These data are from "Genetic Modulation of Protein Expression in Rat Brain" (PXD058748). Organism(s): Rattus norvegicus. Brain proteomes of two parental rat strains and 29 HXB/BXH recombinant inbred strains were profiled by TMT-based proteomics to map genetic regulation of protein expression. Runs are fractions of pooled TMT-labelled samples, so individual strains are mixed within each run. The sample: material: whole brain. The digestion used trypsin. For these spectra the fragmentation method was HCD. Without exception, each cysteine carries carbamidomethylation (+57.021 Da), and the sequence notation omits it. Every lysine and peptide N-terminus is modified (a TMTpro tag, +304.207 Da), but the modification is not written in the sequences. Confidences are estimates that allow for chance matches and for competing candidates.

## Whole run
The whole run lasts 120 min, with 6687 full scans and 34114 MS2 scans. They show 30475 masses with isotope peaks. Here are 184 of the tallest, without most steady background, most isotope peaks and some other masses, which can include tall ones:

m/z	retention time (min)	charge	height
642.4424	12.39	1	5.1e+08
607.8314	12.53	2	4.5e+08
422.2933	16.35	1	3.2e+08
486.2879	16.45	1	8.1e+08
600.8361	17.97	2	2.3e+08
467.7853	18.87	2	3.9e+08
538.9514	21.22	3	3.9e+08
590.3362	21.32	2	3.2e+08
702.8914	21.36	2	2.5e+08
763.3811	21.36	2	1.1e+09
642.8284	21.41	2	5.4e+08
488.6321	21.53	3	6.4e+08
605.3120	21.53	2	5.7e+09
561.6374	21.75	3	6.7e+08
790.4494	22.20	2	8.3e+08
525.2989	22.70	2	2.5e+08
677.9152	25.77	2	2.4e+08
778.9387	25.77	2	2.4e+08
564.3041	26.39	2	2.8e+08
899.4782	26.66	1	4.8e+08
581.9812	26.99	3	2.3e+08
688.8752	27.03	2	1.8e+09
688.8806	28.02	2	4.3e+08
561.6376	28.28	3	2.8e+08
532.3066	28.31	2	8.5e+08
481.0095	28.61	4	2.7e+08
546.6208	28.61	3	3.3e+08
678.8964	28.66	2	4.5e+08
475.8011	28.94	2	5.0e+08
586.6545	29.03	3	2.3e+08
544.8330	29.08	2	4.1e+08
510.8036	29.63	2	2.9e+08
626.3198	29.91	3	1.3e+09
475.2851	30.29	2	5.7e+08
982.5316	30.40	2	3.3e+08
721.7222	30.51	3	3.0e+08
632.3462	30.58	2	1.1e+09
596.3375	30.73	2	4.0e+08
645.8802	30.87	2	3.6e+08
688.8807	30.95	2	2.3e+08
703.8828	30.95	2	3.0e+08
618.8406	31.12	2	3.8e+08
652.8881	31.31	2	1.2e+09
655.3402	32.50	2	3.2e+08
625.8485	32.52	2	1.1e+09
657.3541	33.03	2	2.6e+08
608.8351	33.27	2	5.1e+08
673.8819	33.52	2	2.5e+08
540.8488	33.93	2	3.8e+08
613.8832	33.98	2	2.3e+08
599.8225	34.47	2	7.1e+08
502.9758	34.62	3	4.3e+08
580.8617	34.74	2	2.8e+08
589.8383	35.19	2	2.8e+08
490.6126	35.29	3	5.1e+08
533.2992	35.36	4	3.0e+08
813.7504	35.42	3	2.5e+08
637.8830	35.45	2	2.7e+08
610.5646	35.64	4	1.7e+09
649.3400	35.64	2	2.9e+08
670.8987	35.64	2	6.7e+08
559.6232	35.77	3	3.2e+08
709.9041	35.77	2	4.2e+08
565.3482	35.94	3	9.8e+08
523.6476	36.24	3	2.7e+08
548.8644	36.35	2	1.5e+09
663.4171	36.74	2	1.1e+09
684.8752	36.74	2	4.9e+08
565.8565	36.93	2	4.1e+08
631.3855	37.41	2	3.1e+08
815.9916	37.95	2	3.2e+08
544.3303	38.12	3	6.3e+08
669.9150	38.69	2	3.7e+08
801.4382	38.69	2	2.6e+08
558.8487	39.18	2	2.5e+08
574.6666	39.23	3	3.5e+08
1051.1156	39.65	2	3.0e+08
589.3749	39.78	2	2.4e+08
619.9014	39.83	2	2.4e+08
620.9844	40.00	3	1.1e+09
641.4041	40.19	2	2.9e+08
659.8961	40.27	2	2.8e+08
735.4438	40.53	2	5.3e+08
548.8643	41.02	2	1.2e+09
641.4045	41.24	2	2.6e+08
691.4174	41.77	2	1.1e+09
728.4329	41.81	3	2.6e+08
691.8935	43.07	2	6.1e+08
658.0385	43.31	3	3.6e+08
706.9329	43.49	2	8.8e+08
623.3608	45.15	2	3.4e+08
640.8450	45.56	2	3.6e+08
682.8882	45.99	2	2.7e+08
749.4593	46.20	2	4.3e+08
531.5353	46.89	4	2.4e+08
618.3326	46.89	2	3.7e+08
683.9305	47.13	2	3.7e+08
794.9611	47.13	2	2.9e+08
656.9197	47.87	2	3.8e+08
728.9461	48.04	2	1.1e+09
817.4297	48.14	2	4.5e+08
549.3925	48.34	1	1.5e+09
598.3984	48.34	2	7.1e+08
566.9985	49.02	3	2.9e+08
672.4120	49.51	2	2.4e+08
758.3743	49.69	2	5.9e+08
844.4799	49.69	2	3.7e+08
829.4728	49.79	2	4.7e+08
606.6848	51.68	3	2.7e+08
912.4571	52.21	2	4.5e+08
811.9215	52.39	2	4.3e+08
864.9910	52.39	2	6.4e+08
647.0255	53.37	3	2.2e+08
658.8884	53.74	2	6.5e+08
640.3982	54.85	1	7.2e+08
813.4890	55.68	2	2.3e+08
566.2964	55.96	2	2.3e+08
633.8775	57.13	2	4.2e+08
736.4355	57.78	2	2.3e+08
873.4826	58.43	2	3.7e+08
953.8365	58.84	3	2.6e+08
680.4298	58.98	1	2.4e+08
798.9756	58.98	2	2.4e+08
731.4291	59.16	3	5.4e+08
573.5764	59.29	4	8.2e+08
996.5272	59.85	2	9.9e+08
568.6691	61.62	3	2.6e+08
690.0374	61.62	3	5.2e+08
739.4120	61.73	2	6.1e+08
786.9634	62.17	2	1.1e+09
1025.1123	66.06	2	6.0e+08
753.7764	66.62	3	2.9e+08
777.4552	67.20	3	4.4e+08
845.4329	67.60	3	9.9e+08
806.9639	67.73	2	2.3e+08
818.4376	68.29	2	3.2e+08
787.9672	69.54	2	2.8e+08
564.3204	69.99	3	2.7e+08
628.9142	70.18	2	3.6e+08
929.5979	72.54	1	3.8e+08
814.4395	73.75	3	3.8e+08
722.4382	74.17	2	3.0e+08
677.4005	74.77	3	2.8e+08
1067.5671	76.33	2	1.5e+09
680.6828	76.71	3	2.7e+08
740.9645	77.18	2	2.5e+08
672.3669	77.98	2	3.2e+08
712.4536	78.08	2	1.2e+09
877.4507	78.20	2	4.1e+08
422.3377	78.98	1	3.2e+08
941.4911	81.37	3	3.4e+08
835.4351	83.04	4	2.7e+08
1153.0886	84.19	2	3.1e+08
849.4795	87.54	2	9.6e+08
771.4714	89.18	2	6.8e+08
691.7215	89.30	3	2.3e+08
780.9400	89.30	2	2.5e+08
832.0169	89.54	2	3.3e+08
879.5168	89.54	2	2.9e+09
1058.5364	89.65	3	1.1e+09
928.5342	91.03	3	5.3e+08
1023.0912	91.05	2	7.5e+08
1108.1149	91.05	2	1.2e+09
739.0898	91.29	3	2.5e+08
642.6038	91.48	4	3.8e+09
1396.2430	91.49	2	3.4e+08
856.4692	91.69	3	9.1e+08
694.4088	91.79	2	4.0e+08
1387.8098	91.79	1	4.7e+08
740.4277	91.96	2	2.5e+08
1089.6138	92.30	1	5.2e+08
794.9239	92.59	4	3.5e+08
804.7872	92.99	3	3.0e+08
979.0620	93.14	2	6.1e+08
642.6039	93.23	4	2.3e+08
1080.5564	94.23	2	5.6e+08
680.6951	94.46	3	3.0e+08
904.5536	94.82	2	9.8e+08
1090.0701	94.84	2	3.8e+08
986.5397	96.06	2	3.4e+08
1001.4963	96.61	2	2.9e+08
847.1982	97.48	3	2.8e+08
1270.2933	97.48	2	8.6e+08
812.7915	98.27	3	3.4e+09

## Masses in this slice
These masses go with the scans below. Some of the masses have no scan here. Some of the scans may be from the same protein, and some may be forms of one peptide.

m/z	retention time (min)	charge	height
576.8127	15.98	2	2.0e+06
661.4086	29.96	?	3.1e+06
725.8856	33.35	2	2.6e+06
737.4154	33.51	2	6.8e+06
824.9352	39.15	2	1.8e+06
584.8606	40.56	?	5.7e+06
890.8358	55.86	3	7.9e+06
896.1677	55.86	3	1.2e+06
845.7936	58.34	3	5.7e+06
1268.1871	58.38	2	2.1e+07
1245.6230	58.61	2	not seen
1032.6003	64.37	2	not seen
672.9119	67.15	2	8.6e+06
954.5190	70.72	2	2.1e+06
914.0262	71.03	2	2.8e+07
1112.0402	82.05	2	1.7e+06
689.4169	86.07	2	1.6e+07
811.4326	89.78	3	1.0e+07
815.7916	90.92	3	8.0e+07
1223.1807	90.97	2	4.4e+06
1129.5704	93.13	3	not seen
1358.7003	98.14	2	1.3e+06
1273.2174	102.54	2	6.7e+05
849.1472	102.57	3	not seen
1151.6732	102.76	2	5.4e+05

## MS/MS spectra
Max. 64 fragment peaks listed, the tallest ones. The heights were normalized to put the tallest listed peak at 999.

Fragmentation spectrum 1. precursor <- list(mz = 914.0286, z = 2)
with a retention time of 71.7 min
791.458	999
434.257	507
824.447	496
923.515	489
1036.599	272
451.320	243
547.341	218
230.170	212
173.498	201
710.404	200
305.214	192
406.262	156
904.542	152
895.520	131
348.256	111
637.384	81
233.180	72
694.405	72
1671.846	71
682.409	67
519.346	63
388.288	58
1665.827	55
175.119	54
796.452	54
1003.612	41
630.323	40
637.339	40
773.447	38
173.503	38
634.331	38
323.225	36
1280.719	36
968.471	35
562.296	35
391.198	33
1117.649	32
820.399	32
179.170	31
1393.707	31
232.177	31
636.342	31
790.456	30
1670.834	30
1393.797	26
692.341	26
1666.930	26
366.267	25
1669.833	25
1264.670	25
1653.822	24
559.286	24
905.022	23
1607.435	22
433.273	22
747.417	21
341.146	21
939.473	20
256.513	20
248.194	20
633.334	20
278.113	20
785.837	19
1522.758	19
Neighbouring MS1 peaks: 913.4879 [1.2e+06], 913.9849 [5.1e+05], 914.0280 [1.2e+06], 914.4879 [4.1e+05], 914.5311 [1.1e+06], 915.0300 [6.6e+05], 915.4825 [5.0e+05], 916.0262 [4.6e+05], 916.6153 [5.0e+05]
Proposed peptide: ELYNVLPGGEK
Chance of being right: 0.99
From: F-box/LRR-repeat protein 16 (Fbxl16, Q5MJ12)
Assigned peaks: internal YN 278.113, tag ion 305.214, internal PGGE 341.146, internal LYN 391.198, a1 406.262, b1 434.257, y1 451.320, a2 519.346, b2 547.341, y3 637.384, a3 682.409, y4 694.405, b3 710.404, y5-H2O 773.447, y5 791.458, a4 796.452, b4 824.447, a5 895.520, y6 904.542, p-H2O++ 905.022, b5 923.515, y7 1003.612, b6 1036.599, y8 1117.649, y9 1280.719, y10 1393.797

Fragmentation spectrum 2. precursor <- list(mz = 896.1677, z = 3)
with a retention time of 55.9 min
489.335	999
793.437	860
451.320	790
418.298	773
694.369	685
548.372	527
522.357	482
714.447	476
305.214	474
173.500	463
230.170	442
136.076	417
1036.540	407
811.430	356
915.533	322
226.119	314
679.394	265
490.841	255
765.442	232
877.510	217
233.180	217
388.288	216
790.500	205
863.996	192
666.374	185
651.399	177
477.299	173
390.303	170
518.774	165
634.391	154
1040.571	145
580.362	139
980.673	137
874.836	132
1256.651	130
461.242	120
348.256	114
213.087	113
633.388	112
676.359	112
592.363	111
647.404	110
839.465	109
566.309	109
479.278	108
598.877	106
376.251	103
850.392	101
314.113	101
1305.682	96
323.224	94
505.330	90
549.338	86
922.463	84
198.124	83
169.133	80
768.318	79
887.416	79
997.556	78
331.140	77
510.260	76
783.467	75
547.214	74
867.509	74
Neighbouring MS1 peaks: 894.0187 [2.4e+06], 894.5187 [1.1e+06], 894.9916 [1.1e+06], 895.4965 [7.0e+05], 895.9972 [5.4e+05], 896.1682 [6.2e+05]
Proposed peptide: SSSQVPPM[+15.9949]LQDTDKPK
Chance of being right: 0.99
From: Protein LYRIC (Mtdh, Q9Z1W6)
Assigned peaks: tag ion 305.214, y1 451.320, b2 479.278, y3++ 490.841, y2 548.372, b3 566.309, y5++ 598.877, a4 666.374, b4-H2O 676.359, b4 694.369, a5 765.442, b5 793.437, p-CH4SO+++ 874.836, y3 980.673

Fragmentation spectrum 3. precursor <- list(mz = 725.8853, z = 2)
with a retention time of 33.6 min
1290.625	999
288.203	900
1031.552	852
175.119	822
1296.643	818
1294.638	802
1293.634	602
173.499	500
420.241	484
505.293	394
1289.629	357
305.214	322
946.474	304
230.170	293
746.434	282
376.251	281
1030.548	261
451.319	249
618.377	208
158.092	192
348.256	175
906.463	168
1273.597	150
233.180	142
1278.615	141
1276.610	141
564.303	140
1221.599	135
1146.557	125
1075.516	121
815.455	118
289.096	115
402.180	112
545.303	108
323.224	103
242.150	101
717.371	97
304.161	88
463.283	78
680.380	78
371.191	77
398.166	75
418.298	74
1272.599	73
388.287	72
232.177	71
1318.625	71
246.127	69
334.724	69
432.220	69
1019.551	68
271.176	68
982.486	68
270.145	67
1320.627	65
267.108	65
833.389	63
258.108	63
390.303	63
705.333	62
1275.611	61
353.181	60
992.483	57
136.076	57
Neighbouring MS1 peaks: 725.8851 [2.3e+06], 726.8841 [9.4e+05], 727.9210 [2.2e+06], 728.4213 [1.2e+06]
Proposed peptide: AEIQCLQER
Chance of being right: 0.99
From: RCG41048, isoform CRA_a (Akap9, A6K272)
Assigned peaks: y1-NH3 158.092, y1 175.119, y2 304.161, tag ion 305.214, a1 348.256, internal EIQ-H2O 353.181, internal EIQ 371.191, b1 376.251, internal IQC 402.180, y3 432.220, b2 505.293, y4 545.303, b3 618.377, y5 705.333, p-NH3++ 717.371, b4 746.434, y6 833.389, b5 906.463, y7 946.474, b6 1019.551, y8 1075.516

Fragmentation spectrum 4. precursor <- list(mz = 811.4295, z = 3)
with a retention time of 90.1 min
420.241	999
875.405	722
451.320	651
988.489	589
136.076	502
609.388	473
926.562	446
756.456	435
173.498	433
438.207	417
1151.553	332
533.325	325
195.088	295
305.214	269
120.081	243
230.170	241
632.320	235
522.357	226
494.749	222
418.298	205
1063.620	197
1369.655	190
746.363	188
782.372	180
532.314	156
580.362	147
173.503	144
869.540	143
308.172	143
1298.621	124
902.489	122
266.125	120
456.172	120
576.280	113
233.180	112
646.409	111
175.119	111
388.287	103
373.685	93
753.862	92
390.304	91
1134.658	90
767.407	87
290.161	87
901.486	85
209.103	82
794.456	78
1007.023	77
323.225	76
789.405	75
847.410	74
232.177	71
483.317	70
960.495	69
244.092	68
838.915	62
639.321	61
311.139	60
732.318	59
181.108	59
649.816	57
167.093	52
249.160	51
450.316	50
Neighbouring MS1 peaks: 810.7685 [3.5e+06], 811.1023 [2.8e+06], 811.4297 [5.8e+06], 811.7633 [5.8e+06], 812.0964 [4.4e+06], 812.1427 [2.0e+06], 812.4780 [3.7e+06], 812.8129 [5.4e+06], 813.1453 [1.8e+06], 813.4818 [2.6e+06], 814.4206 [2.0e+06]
Proposed peptide: DPDNELYFAHGLFSAK
Chance of being right: 0.99
From: Phosphatidylinositol-specific phospholipase C, X domain containing 3 (Plcxd3, D4A1H2)
Assigned peaks: imm. F 120.081, imm. Y 136.076, internal HG-CO 167.093, internal AH-CO 181.108, internal HG 195.088, internal AH 209.103, internal NE 244.092, internal AHG 266.125, tag ion 305.214, internal HGL 308.172, internal YF 311.139, b1 420.241, y1 451.320, internal PDNE 456.172, y2 522.357, y7++ 532.314, y3 609.388, b3 632.320, internal PDNELY 732.318, b4 746.363, b10++ 753.862, y4 756.456, b11++ 782.372, b12++ 838.915, a5 847.410, y5 869.540, b5 875.405, y6 926.562, a6 960.495, b6 988.489, y15++ 1007.023, y7 1063.620, y8 1134.658, b7 1151.553, b8 1298.621, b9 1369.655

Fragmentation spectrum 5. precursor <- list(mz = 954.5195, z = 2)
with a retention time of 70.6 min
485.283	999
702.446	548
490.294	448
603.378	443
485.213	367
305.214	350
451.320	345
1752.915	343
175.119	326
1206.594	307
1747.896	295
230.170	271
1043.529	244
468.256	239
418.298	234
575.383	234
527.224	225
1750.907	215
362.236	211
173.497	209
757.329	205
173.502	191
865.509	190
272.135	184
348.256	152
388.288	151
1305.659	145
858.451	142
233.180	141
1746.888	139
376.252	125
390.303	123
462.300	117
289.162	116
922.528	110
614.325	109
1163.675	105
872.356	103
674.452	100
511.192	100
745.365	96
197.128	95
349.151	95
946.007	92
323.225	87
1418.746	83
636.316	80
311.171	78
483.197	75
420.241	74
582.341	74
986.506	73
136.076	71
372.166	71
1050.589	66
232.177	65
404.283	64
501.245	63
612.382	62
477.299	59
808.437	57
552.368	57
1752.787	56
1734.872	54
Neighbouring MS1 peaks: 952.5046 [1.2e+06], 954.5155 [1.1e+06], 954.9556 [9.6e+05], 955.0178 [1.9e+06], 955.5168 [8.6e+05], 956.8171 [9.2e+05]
Proposed peptide: GQLVYGQLMEPVNR
Chance of being right: 0.99
From: Family with sequence similarity 171, member B (Fam171b, D3ZTG3)
Assigned peaks: imm. Y 136.076, y1 175.119, internal PV 197.128, y2-NH3 272.135, y2 289.162, tag ion 305.214, internal PVN 311.171, internal YGQ 349.151, b1 362.236, a2 462.300, y4-NH3 468.256, y4 485.283, b2 490.294, a3 575.383, b3 603.378, y5 614.325, a4 674.452, b4 702.446, y6 745.365, y7 858.451, b5 865.509, b6 922.528, p-NH3++ 946.007, y8 986.506, y9 1043.529, b7 1050.589, b8 1163.675, y10 1206.594, y11 1305.659, y12 1418.746

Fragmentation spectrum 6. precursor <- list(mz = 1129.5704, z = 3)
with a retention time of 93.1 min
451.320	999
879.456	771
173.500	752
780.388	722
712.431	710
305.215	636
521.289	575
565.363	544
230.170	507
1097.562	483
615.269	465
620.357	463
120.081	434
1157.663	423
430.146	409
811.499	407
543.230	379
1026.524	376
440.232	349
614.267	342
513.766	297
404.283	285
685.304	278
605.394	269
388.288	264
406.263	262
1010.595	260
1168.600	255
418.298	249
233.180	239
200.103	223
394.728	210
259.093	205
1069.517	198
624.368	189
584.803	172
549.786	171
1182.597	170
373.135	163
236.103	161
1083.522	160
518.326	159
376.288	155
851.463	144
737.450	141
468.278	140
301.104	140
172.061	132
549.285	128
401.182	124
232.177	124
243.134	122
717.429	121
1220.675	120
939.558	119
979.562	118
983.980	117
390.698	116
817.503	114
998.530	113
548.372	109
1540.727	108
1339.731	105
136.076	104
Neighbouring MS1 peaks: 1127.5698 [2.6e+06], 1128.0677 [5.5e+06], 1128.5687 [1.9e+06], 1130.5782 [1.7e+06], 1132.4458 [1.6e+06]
Proposed peptide: TDVCVFAAQEDLETM[+15.9949]QAFAQVFNK
Chance of being right: 0.99
From: eIF5-mimic protein 2 (Bzw1, Q6P7P5)
Assigned peaks: imm. F 120.081, internal AQ 200.103, internal LE 243.134, tag ion 305.215, internal QED 373.135, b1 406.263, y1 451.320, b2 521.289, y2 565.363, b3 620.357, y3 712.431, b4 780.388, y4 811.499, a5 851.463, b5 879.456, y5 939.558, a6 998.530, y6 1010.595, b6 1026.524, b7 1097.562, y7 1157.663, b8 1168.600, y9-NH3 1339.731, b11 1540.727

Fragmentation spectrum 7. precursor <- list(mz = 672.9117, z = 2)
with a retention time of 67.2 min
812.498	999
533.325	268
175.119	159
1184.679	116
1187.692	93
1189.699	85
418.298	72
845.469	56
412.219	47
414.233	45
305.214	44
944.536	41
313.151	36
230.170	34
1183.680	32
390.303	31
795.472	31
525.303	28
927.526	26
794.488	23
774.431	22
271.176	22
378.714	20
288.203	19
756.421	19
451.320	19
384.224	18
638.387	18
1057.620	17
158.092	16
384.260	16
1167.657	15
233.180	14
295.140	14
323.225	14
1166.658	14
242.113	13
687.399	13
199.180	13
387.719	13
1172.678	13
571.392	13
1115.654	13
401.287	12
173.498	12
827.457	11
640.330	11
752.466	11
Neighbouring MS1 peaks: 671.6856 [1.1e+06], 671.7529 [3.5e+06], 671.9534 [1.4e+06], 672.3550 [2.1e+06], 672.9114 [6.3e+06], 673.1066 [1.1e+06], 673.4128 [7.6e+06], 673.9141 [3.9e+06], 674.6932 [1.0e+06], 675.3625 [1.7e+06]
Proposed peptide: LDPGSAVLLR
Chance of being right: 0.99
From: Regulating synaptic membrane exocytosis protein 1 (Rims1, Q9JIR4)
Assigned peaks: y1-NH3 158.092, y1 175.119, internal PGS 242.113, y2-NH3 271.176, y2 288.203, tag ion 305.214, internal PGSA 313.151, y3-NH3 384.260, a1 390.303, y3 401.287, internal PGSAV 412.219, b1 418.298, internal PGSAVL 525.303, b2 533.325, y5 571.392, b4 687.399, b5-H2O 756.421, b5 774.431, y8-H2O 794.488, y8-NH3 795.472, y8 812.498, b6-H2O 827.457, b6 845.469, y9 927.526, b7 944.536, b8 1057.620

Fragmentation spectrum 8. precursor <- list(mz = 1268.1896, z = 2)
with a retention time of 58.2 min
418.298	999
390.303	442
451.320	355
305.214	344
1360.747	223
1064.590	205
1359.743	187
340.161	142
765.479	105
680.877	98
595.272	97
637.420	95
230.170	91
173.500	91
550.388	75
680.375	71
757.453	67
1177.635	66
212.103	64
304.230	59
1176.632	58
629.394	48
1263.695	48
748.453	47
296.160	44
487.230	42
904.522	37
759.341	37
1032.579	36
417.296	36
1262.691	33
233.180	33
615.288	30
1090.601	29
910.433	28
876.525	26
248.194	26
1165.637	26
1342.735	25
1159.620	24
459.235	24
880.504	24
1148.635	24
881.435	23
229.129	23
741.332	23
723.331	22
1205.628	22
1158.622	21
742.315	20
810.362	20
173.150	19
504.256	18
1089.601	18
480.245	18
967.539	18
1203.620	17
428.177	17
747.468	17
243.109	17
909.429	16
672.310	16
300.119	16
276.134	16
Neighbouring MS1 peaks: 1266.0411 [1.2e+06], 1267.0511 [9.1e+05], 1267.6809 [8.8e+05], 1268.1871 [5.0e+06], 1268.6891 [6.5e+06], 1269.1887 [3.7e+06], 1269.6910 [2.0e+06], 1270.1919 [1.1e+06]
Proposed peptide: IPNQFQGSPPTPSDQSVK
Chance of being right: 0.99
From: Heme-binding protein 1 (Hebp1, A0A9K3Y6Z3)
Assigned peaks: internal PN 212.103, internal NQ 243.109, internal QF 276.134, internal PPT 296.160, internal PSD 300.119, tag ion 305.214, internal PNQ 340.161, a1 390.303, b1 418.298, internal PSDQ 428.177, y1 451.320, internal PPTPS 480.245, internal PNQF 487.230, y2 550.388, internal PPTPSD 595.272, internal PNQFQ 615.288, b3 629.394, y3 637.420, internal PNQFQG 672.310, y10++ 680.375, y10++ 13C 680.877, y4-H2O 747.468, y4-NH3 748.453, b4 757.453, y4 765.479, a5 876.525, y5 880.504, b5 904.522, y6 967.539, b6 1032.579, y7 1064.590, b7 1089.601, a8 1148.635, b8-H2O 1158.622, b8-H2O 13C 1159.620, y8 1165.637, b8 1176.632, b8 13C 1177.635, y9 1262.691, y9 13C 1263.695, y10 1359.743, y10 13C 1360.747

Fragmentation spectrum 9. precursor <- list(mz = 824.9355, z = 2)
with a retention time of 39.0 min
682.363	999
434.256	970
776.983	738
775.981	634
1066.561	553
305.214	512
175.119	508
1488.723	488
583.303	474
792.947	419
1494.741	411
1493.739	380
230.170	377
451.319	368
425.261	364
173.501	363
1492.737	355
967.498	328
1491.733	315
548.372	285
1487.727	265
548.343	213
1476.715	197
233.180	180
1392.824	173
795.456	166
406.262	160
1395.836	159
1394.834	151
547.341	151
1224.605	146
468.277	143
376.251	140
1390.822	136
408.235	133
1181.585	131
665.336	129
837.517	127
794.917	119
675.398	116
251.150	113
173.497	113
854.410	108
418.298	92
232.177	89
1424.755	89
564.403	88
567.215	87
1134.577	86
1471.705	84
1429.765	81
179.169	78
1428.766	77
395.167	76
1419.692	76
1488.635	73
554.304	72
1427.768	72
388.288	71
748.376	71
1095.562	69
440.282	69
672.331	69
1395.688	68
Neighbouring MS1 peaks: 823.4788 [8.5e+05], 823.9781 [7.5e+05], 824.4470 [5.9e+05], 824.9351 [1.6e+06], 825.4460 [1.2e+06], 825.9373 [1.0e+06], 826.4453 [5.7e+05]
Proposed peptide: YDVIGDQEHLR
Chance of being right: 0.99
From: Rap1 GTPase-activating protein (Rap1gap, A0A8I5ZN32)
Assigned peaks: y1 175.119, tag ion 305.214, internal QEH 395.167, y3-NH3 408.235, y3 425.261, a1 440.282, b1 468.277, y4 554.304, b2 583.303, y5-NH3 665.336, b9-H2O++ 672.331, b4 795.456, y7 854.410, b6 967.498, y9 1066.561, b7 1095.562, y10 1181.585, b8 1224.605

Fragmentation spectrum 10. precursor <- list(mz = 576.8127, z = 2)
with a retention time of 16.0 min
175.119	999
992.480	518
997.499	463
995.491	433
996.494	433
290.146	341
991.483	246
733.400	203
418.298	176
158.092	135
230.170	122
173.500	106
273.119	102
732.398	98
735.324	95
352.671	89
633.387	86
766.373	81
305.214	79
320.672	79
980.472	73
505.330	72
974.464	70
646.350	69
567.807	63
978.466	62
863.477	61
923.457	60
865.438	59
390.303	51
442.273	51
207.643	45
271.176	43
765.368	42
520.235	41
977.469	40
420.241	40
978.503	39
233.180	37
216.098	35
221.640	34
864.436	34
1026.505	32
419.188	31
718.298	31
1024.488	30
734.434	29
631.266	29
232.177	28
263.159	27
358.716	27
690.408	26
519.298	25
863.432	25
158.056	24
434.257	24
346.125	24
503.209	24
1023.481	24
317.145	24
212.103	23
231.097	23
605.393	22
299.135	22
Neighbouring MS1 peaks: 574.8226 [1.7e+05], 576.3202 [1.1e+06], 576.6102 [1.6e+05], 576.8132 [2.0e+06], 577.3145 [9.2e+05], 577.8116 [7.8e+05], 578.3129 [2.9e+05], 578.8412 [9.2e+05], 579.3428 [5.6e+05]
Proposed peptide: LSQTEDR
Chance of being right: 0.99
From: Disks large homolog 1 (Dlg1, Q62696)
Assigned peaks: y1-NH3 158.092, y1 175.119, y2-NH3 273.119, y2 290.146, internal SQT-H2O 299.135, tag ion 305.214, internal SQT 317.145, internal TED 346.125, a1 390.303, b1 418.298, y3 419.188, y4-NH3 503.209, b2 505.330, y4 520.235, p-H2O++ 567.807, a3 605.393, y5-NH3 631.266, b3 633.387, y6-NH3 718.298, b4 734.434, y6 735.324, b5 863.477, b6 978.503

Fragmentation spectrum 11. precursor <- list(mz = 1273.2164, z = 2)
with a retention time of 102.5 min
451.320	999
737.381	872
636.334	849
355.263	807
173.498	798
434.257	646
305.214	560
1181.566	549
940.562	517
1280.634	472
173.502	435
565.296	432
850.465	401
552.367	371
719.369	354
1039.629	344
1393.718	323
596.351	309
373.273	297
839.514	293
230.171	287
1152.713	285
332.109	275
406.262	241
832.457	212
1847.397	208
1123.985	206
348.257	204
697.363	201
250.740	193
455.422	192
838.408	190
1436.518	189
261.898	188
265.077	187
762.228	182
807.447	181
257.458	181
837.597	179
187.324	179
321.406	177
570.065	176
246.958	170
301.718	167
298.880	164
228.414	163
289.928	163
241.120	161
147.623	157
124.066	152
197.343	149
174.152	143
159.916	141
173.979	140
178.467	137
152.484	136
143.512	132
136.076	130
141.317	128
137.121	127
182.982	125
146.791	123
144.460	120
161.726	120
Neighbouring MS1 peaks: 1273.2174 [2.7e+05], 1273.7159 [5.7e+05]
Proposed peptide: EMATISEDVIIVTSSLTK
Chance of being right: 0.99
From: Coatomer subunit gamma-2 (Copg2, D4ABY2)
Assigned peaks: tag ion 305.214, internal SED 332.109, a1 406.262, b1 434.257, y1 451.320, y2 552.367, b2 565.296, b3 636.334, b4-H2O 719.369, b4 737.381, b5-H2O 832.457, y5 839.514, b5 850.465, y6 940.562, y7 1039.629, y8 1152.713, b8 1181.566, b9 1280.634, b10 1393.718

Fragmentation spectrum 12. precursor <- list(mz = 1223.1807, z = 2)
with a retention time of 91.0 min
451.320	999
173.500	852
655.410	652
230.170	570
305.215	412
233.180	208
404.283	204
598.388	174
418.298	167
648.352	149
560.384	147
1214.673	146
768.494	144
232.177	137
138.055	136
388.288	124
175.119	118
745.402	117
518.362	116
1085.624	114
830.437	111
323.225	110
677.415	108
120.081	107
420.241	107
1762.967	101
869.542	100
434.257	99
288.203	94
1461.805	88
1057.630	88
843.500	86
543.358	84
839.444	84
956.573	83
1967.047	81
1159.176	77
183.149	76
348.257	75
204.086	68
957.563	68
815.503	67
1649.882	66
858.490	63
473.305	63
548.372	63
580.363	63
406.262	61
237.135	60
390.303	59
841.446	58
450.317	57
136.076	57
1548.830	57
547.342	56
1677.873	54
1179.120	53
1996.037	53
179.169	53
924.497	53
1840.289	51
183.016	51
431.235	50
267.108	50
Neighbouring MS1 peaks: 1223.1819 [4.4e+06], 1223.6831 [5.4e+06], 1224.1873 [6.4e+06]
Proposed peptide: VRPGELEQFESTIGFK
Chance of being right: 0.99
From: Erythrocyte membrane protein band 4.1-like 2 (Epb41l2, A0A0G2K162)
Assigned peaks: imm. F 120.081, tag ion 305.215, b1 404.283, y1 451.320, b2-NH3 543.358, b2 560.384, y2 598.388, y3 655.410, b10++ 745.402, y4 768.494, a5 815.503, b12-H2O++ 830.437, b12++ 839.444, b5 843.500, y5 869.542, b14++ 924.497, a7 1057.630, b7 1085.624, p-NH3++ 1214.673, a12 1649.882, b12 1677.873

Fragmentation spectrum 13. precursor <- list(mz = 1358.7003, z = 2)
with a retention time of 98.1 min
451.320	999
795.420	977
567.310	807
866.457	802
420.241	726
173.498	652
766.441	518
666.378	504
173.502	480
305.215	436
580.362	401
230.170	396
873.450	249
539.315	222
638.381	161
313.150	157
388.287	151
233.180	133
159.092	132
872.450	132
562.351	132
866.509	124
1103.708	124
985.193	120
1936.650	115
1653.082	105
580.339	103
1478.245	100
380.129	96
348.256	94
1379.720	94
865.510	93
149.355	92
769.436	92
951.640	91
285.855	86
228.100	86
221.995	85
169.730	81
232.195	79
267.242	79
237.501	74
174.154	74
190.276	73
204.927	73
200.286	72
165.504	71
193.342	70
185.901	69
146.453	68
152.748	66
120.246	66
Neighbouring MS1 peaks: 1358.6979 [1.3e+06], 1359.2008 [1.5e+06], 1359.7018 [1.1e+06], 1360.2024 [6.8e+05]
Proposed peptide: DFVEAPSQMLENWVWEK
Chance of being right: 0.99
From: Thimet oligopeptidase (Thop1, P24155)
Assigned peaks: imm. W 159.092, tag ion 305.215, internal PSQ 313.150, b1 420.241, y1 451.320, a2 539.315, y2-H2O 562.351, b2 567.310, y2 580.362, a3 638.381, b3 666.378, y3 766.441, b4 795.420, y4 865.510, b5 866.457

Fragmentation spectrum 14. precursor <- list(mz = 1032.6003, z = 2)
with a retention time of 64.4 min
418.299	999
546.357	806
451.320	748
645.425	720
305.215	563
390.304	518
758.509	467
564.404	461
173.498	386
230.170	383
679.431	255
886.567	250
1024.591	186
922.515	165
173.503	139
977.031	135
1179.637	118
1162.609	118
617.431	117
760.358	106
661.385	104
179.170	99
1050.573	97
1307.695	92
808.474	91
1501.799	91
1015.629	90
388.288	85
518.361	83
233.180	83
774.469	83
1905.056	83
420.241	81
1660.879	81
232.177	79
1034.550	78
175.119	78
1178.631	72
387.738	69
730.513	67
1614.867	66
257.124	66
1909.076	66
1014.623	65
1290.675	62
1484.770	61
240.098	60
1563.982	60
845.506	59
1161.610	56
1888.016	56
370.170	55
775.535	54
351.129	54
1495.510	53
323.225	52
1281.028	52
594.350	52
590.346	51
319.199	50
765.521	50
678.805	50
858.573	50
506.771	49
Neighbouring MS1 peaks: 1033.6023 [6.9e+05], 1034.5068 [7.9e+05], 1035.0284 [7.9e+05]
Proposed peptide: IQVLQQQNEDLK
Chance of being right: 0.99
From: RCG42525 (Mtus2, A6K190)
Assigned peaks: internal QQ 257.124, tag ion 305.215, a1 390.304, b1 418.299, y1 451.320, a2 518.361, b2 546.357, y2 564.404, a3 617.431, b3 645.425, y3 679.431, a4 730.513, b4 758.509, y4 808.474, a5 858.573, b5 886.567, y5 922.515, b6 1014.623, y6 1050.573, y7-NH3 1161.610, y7 1178.631

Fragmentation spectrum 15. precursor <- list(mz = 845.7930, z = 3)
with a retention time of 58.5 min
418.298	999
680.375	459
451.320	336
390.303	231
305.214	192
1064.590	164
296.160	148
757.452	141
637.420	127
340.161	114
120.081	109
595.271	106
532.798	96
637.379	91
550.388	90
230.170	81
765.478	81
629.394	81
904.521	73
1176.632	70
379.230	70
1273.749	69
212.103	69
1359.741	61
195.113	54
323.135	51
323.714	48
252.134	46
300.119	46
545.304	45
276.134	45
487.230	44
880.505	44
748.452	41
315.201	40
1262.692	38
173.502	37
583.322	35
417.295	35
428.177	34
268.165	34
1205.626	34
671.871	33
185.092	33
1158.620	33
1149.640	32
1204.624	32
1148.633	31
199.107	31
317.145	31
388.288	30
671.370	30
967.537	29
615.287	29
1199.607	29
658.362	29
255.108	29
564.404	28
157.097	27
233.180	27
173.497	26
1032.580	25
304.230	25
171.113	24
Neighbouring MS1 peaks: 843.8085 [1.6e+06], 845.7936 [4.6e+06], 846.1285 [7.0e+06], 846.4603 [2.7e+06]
Same neutral mass as scan 8, at another charge and at about the same time. The peaks in common include scan 8's y3, y4, y5, y6, y7, y9, y10 and y10++.
Proposed peptide: IPNQFQGSPPTPSDQSVK
Chance of being right: 0.99
From: Heme-binding protein 1 (Hebp1, A0A9K3Y6Z3)
Assigned peaks: imm. F 120.081, internal SP-CO 157.097, internal PT-CO 171.113, internal SP 185.092, internal PP 195.113, internal PT 199.107, internal PN 212.103, internal QF 276.134, internal PPT 296.160, internal PSD 300.119, tag ion 305.214, internal PNQ 340.161, a1 390.303, b1 418.298, internal PSDQ 428.177, y1 451.320, internal PNQF 487.230, y7++ 532.798, y2 550.388, y8++ 583.322, internal PPTPSD 595.271, internal PNQFQ 615.287, b3 629.394, y3 637.420, y10-H2O++ 671.370, y10-H2O++ 13C 671.871, y10++ 680.375, y4-NH3 748.452, b4 757.452, y4 765.478, y5 880.505, b5 904.521, y6 967.537, b6 1032.580, y7 1064.590, a8 1148.633, a8 13C 1149.640, b8-H2O 1158.620, b8 1176.632, y9 1262.692, y10 1359.741

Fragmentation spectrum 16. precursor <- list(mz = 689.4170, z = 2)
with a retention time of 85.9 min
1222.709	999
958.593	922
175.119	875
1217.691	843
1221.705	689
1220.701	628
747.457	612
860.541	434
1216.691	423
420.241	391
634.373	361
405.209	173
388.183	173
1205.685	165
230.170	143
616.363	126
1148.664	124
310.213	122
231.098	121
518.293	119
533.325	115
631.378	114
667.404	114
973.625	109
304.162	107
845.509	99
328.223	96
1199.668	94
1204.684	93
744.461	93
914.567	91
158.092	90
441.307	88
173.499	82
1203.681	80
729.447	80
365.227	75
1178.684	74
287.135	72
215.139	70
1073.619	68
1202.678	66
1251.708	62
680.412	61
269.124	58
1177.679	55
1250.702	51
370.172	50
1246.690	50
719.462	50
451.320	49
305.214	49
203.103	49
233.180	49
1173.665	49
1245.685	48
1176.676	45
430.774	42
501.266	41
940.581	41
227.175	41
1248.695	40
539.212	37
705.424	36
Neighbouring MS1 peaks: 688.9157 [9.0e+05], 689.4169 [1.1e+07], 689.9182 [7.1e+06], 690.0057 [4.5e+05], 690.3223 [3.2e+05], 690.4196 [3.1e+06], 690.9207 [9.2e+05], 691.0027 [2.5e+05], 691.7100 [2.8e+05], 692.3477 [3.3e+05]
Proposed peptide: DLTLLITER
Chance of being right: 0.99
From: Proline rich membrane protein (Shisa4, A0MV40)
Assigned peaks: y1-NH3 158.092, y1 175.119, internal TE-CO 203.103, internal LT 215.139, internal LL 227.175, internal TE 231.098, y2-NH3 287.135, y2 304.162, tag ion 305.214, internal LTL-H2O 310.213, internal LTL 328.223, y3-NH3 388.183, y3 405.209, b1 420.241, internal LTLL 441.307, y4-NH3 501.266, y4 518.293, b2 533.325, b3-H2O 616.363, y5 631.378, b3 634.373, p-H2O++ 680.412, a4 719.462, b4-H2O 729.447, y6 744.461, b4 747.457, y7 845.509, b5 860.541, y8-H2O 940.581, y8 958.593, b6 973.625

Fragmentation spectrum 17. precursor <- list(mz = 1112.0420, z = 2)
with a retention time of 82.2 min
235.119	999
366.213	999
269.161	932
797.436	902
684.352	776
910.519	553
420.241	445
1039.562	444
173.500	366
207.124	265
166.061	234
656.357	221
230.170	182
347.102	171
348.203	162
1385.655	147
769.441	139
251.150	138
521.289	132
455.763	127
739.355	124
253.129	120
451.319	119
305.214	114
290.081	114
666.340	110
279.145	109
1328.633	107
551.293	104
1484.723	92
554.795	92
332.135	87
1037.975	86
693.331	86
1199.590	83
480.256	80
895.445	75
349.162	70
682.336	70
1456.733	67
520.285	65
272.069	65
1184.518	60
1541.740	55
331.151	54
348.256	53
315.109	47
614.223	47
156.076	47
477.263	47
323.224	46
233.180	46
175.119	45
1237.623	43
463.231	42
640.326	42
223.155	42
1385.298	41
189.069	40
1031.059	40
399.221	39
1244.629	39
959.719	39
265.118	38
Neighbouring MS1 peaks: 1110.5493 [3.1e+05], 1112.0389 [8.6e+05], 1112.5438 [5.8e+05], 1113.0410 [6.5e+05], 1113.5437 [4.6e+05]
Proposed peptide: DTYIIECEGVGMANPHL
Chance of being right: 0.99
From: RNA 3'-terminal phosphate cyclase (Rtca, A0A8I6AF49)
Assigned peaks: internal GM 189.069, internal PH-CO 207.124, internal PH 235.119, y2-H2O 251.150, internal TY 265.118, y2 269.161, internal EC-H2O 272.069, internal EC 290.081, tag ion 305.214, internal CEG 347.102, y3-H2O 348.203, internal NPH 349.162, y3 366.213, b1 420.241, y4-NH3 463.231, y4 480.256, b2 521.289, y5 551.293, a3 656.357, b3-H2O 666.340, y6 682.336, b3 684.352, y7 739.355, a4 769.441, b4 797.436, y9 895.445, b5 910.519, b16-NH3++ 1037.975, b6 1039.562, y11 1184.518, b7 1199.590, b8 1328.633, b9 1385.655, a10 1456.733, b10 1484.723, b11 1541.740

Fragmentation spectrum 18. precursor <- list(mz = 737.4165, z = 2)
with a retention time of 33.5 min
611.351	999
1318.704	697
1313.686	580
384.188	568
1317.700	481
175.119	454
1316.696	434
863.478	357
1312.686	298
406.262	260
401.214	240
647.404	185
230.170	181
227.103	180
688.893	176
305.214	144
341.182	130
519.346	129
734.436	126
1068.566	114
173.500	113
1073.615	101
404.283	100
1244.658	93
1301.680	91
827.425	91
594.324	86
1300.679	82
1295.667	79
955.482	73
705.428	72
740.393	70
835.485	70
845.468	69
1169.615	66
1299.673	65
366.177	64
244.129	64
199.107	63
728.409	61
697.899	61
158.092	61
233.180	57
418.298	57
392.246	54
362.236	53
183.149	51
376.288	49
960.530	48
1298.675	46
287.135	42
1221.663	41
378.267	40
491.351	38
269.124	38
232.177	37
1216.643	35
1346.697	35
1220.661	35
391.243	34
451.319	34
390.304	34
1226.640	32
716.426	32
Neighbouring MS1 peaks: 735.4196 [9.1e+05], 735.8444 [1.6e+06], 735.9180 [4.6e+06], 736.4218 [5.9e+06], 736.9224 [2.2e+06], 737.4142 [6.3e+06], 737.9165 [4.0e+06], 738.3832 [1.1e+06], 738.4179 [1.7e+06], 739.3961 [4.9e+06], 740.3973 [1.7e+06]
Proposed peptide: TLQSEPLPER
Chance of being right: 0.99
From: Double-stranded RNA-binding protein Staufen homolog 1 (Stau1, Q66HP4)
Assigned peaks: y1-NH3 158.092, y1 175.119, internal EP-CO 199.107, internal EP 227.103, y2-NH3 287.135, tag ion 305.214, a1 378.267, y3-NH3 384.188, y3 401.214, b1 406.262, a2 491.351, b2 519.346, y5-NH3 594.324, y5 611.351, b3 647.404, b4-H2O 716.426, p-H2O++ 728.409, b4 734.436, y6 740.393, y7 827.425, a5 835.485, b5-H2O 845.468, b5 863.478, y8 955.482, b6 960.530, y9 1068.566, b7 1073.615

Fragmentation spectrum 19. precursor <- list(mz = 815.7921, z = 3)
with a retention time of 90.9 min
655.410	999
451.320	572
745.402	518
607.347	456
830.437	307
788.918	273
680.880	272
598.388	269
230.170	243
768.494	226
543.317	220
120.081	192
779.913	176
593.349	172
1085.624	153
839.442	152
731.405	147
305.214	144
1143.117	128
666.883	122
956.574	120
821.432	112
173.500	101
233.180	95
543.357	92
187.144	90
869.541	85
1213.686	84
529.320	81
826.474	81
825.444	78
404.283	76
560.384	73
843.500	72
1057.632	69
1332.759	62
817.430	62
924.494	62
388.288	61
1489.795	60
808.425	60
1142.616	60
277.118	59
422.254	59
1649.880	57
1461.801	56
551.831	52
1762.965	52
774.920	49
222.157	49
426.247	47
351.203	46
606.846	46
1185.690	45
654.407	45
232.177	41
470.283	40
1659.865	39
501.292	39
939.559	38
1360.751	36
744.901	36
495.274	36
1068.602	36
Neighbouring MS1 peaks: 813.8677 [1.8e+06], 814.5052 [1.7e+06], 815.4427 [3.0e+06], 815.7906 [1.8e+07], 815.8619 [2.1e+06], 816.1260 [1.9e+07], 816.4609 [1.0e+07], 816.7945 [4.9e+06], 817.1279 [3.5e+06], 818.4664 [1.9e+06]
The same neutral mass as scan 12, at another charge and at about the same time. Shared peaks include that scan's b10++, b12++, b14++, y1, y2, y3, y4 and y5.
Proposed peptide: VRPGELEQFESTIGFK
Chance of being right: 0.98
From: Erythrocyte membrane protein band 4.1-like 2 (Epb41l2, A0A0G2K162)
Assigned peaks: imm. F 120.081, internal FE 277.118, tag ion 305.214, b1 404.283, b5++ 422.254, y1 451.320, b6-NH3++ 470.283, b7++ 543.317, b2-NH3 543.357, b2 560.384, y2 598.388, b8++ 607.347, y3 655.410, b9++ 680.880, b10++ 745.402, y4 768.494, b11-H2O++ 779.913, b11++ 788.918, b5-NH3 826.474, b12-H2O++ 830.437, b12++ 839.442, b5 843.500, y5 869.541, b14++ 924.494, b6-NH3 939.559, a7 1057.632, b7-NH3 1068.602, b7 1085.624, a8 1185.690, b8 1213.686, a9 1332.759, b9 1360.751, a10 1461.801, b10 1489.795, b12-H2O 1659.865

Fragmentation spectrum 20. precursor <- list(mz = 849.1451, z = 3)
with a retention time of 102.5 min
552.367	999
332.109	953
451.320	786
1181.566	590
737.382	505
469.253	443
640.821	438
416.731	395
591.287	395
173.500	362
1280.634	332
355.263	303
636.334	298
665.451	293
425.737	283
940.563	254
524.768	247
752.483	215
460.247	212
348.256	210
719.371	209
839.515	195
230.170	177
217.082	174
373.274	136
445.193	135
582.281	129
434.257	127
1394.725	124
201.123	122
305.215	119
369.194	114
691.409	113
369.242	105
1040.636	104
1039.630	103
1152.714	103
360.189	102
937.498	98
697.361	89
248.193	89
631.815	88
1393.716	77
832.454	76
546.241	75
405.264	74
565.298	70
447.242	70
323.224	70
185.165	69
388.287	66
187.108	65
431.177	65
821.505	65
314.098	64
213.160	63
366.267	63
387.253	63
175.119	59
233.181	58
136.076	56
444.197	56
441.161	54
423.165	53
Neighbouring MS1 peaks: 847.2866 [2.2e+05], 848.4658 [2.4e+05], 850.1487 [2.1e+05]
The same neutral mass as scan 11, at another charge and at about the same time. Shared peaks include scan 11's b9, b10, y1, y2, y5, y6, y7 and y8.
Proposed peptide: EMATISEDVIIVTSSLTK
Chance of being right: 0.99
From: Coatomer subunit gamma-2 (Copg2, D4ABY2)
Assigned peaks: internal VI-CO 185.165, internal IS 201.123, internal VI 213.160, internal SE 217.082, tag ion 305.215, internal SED-H2O 314.098, internal SED 332.109, internal SEDV 431.177, b1 434.257, internal ISED 445.193, y1 451.320, y2 552.367, b2 565.298, b3 636.334, y3 665.451, b4-H2O 719.371, b4 737.382, y4 752.483, y5-H2O 821.505, b5-H2O 832.454, y5 839.515, b6 937.498, y6 940.563, y7 1039.630, y7 13C 1040.636, y8 1152.714, b8 1181.566, b9 1280.634, b10 1393.716, b10 13C 1394.725

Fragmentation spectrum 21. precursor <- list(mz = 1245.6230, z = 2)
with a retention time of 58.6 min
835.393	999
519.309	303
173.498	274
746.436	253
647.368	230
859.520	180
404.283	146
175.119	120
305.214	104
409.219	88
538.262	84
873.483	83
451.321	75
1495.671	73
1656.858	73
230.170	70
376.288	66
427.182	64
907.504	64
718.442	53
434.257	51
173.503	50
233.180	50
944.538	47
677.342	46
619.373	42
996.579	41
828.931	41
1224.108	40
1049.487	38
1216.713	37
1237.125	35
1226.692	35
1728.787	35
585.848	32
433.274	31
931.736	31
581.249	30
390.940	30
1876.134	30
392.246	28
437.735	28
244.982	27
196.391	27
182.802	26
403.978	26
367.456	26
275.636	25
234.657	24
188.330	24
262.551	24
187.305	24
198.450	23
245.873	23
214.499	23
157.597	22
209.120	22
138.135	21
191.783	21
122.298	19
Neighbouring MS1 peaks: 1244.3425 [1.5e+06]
Proposed peptide: VDQVLHTQTDVDPAEEYAR
Chance of being right: 0.99
From: Thimet oligopeptidase (Thop1, P24155)
Assigned peaks: y1 175.119, tag ion 305.214, a1 376.288, b1 404.283, y3 409.219, internal DVDP 427.182, b2 519.309, y4 538.262, a3 619.373, b3 647.368, a4 718.442, b4 746.436, y7 835.393, b5 859.520, b6 996.579, y9 1049.487

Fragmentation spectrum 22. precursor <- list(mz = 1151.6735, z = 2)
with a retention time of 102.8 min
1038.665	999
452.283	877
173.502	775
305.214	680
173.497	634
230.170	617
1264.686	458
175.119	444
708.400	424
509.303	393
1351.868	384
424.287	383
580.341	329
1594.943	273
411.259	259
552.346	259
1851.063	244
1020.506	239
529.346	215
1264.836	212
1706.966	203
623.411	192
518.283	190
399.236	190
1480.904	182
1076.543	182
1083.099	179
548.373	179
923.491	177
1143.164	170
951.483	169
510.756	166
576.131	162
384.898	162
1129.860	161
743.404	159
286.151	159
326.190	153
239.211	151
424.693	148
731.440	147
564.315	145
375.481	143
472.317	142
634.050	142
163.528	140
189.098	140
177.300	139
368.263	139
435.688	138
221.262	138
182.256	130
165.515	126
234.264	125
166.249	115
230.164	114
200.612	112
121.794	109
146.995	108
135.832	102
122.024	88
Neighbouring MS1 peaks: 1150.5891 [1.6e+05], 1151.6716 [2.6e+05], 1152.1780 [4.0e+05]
Proposed peptide: FGAQNESLLPSILVLLQR
Chance of being right: 0.99
From: Coatomer subunit gamma-2 (Copg2, D4ABY2)
Assigned peaks: y1 175.119, y2-NH3 286.151, tag ion 305.214, y3-NH3 399.236, internal SLLP 411.259, a1 424.287, b1 452.283, b2 509.303, y4 529.346, a3 552.346, b3 580.341, internal PSILVL 623.411, b4 708.400, a6 923.491, b6 951.483, b7-H2O 1020.506, y9 1038.665, p-NH3++ 1143.164, b9 1264.686, y11 1264.836, y12 1351.868, y13 1480.904, y14 1594.943, y17 1851.063

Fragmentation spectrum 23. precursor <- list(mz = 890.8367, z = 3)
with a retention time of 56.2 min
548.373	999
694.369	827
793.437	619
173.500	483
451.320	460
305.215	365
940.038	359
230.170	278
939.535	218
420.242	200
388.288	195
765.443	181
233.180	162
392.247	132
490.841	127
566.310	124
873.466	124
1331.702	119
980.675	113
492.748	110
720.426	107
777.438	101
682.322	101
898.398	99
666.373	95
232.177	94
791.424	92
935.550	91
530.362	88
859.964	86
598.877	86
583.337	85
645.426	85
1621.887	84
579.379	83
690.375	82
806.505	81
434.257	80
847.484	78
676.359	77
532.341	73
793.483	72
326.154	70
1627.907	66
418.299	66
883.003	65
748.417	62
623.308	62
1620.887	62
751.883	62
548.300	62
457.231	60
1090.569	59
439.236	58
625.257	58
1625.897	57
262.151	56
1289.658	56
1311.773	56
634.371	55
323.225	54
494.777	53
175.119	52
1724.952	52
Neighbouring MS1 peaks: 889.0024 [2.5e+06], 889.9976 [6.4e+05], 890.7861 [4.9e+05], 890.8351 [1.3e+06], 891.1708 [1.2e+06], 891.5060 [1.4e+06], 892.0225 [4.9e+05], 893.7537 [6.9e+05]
Relative to scan 2, the neutral mass is about 15.99 Da lighter. The peaks in common include that scan's b3, b4, b5, y1, y2, y3, y3++ and y5++.
Proposed peptide: SSSQVPPMLQDTDKPK
Chance of being right: 0.99
From: Protein LYRIC (Mtdh, Q9Z1W6)
Assigned peaks: tag ion 305.215, internal PPM 326.154, b1 392.247, internal PPML 439.236, y1 451.320, y3++ 490.841, y2-H2O 530.362, b3-H2O 548.300, y2 548.373, b3 566.310, y5++ 598.877, a4 666.373, b4-H2O 676.359, internal PPMLQD 682.322, b4 694.369, y7++ 720.426, a5 765.443, b5 793.437, b6-NH3 873.466, y11++ 939.535, y11++ 13C 940.038, y3 980.675, y6 1311.773

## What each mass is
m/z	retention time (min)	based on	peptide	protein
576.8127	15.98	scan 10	LSQTEDR	Dlg1
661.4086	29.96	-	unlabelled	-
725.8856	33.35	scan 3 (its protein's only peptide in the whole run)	AEIQCLQER	Akap9 (rests on one peptide)
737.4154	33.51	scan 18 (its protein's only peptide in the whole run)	TLQSEPLPER	Stau1 (rests on one peptide)
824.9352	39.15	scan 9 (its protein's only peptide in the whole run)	YDVIGDQEHLR	Rap1gap (rests on one peptide)
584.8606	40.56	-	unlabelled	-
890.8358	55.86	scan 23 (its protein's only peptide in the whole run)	SSSQVPPMLQDTDKPK	Mtdh (rests on one peptide)
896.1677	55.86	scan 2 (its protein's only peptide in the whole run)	SSSQVPPM[+15.9949]LQDTDKPK	Mtdh (rests on one peptide)
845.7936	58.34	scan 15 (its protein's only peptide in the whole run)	IPNQFQGSPPTPSDQSVK	Hebp1 (rests on one peptide)
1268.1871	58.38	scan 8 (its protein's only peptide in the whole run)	IPNQFQGSPPTPSDQSVK	Hebp1 (rests on one peptide)
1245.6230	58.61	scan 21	VDQVLHTQTDVDPAEEYAR	Thop1
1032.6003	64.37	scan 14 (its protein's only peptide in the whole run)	IQVLQQQNEDLK	Mtus2 (rests on one peptide)
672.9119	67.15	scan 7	LDPGSAVLLR	Rims1
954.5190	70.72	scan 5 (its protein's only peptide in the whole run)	GQLVYGQLMEPVNR	Fam171b (rests on one peptide)
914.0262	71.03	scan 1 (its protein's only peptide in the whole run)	ELYNVLPGGEK	Fbxl16 (rests on one peptide)
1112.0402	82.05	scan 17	DTYIIECEGVGMANPHL	Rtca
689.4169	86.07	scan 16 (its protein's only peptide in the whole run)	DLTLLITER	Shisa4 (rests on one peptide)
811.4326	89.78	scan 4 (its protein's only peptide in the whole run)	DPDNELYFAHGLFSAK	Plcxd3 (rests on one peptide)
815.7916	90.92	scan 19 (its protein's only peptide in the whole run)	VRPGELEQFESTIGFK	Epb41l2 (rests on one peptide)
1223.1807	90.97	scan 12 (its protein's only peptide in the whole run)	VRPGELEQFESTIGFK	Epb41l2 (rests on one peptide)
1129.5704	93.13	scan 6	TDVCVFAAQEDLETM[+15.9949]QAFAQVFNK	Bzw1
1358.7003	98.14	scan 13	DFVEAPSQMLENWVWEK	Thop1
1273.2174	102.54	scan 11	EMATISEDVIIVTSSLTK	Copg2
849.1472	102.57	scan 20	EMATISEDVIIVTSSLTK	Copg2
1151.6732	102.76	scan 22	FGAQNESLLPSILVLLQR	Copg2

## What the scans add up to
- Scans 11, 20 and 22: 2 peptides of Coatomer subunit gamma-2 (Copg2, D4ABY2). These scans cover residues 94-111 and 497-514 of its 715 residues.
- Scans 13 and 21: 2 peptides of Thimet oligopeptidase (Thop1, P24155). These scans cover residues 499-515 and 560-578 of its 687 residues.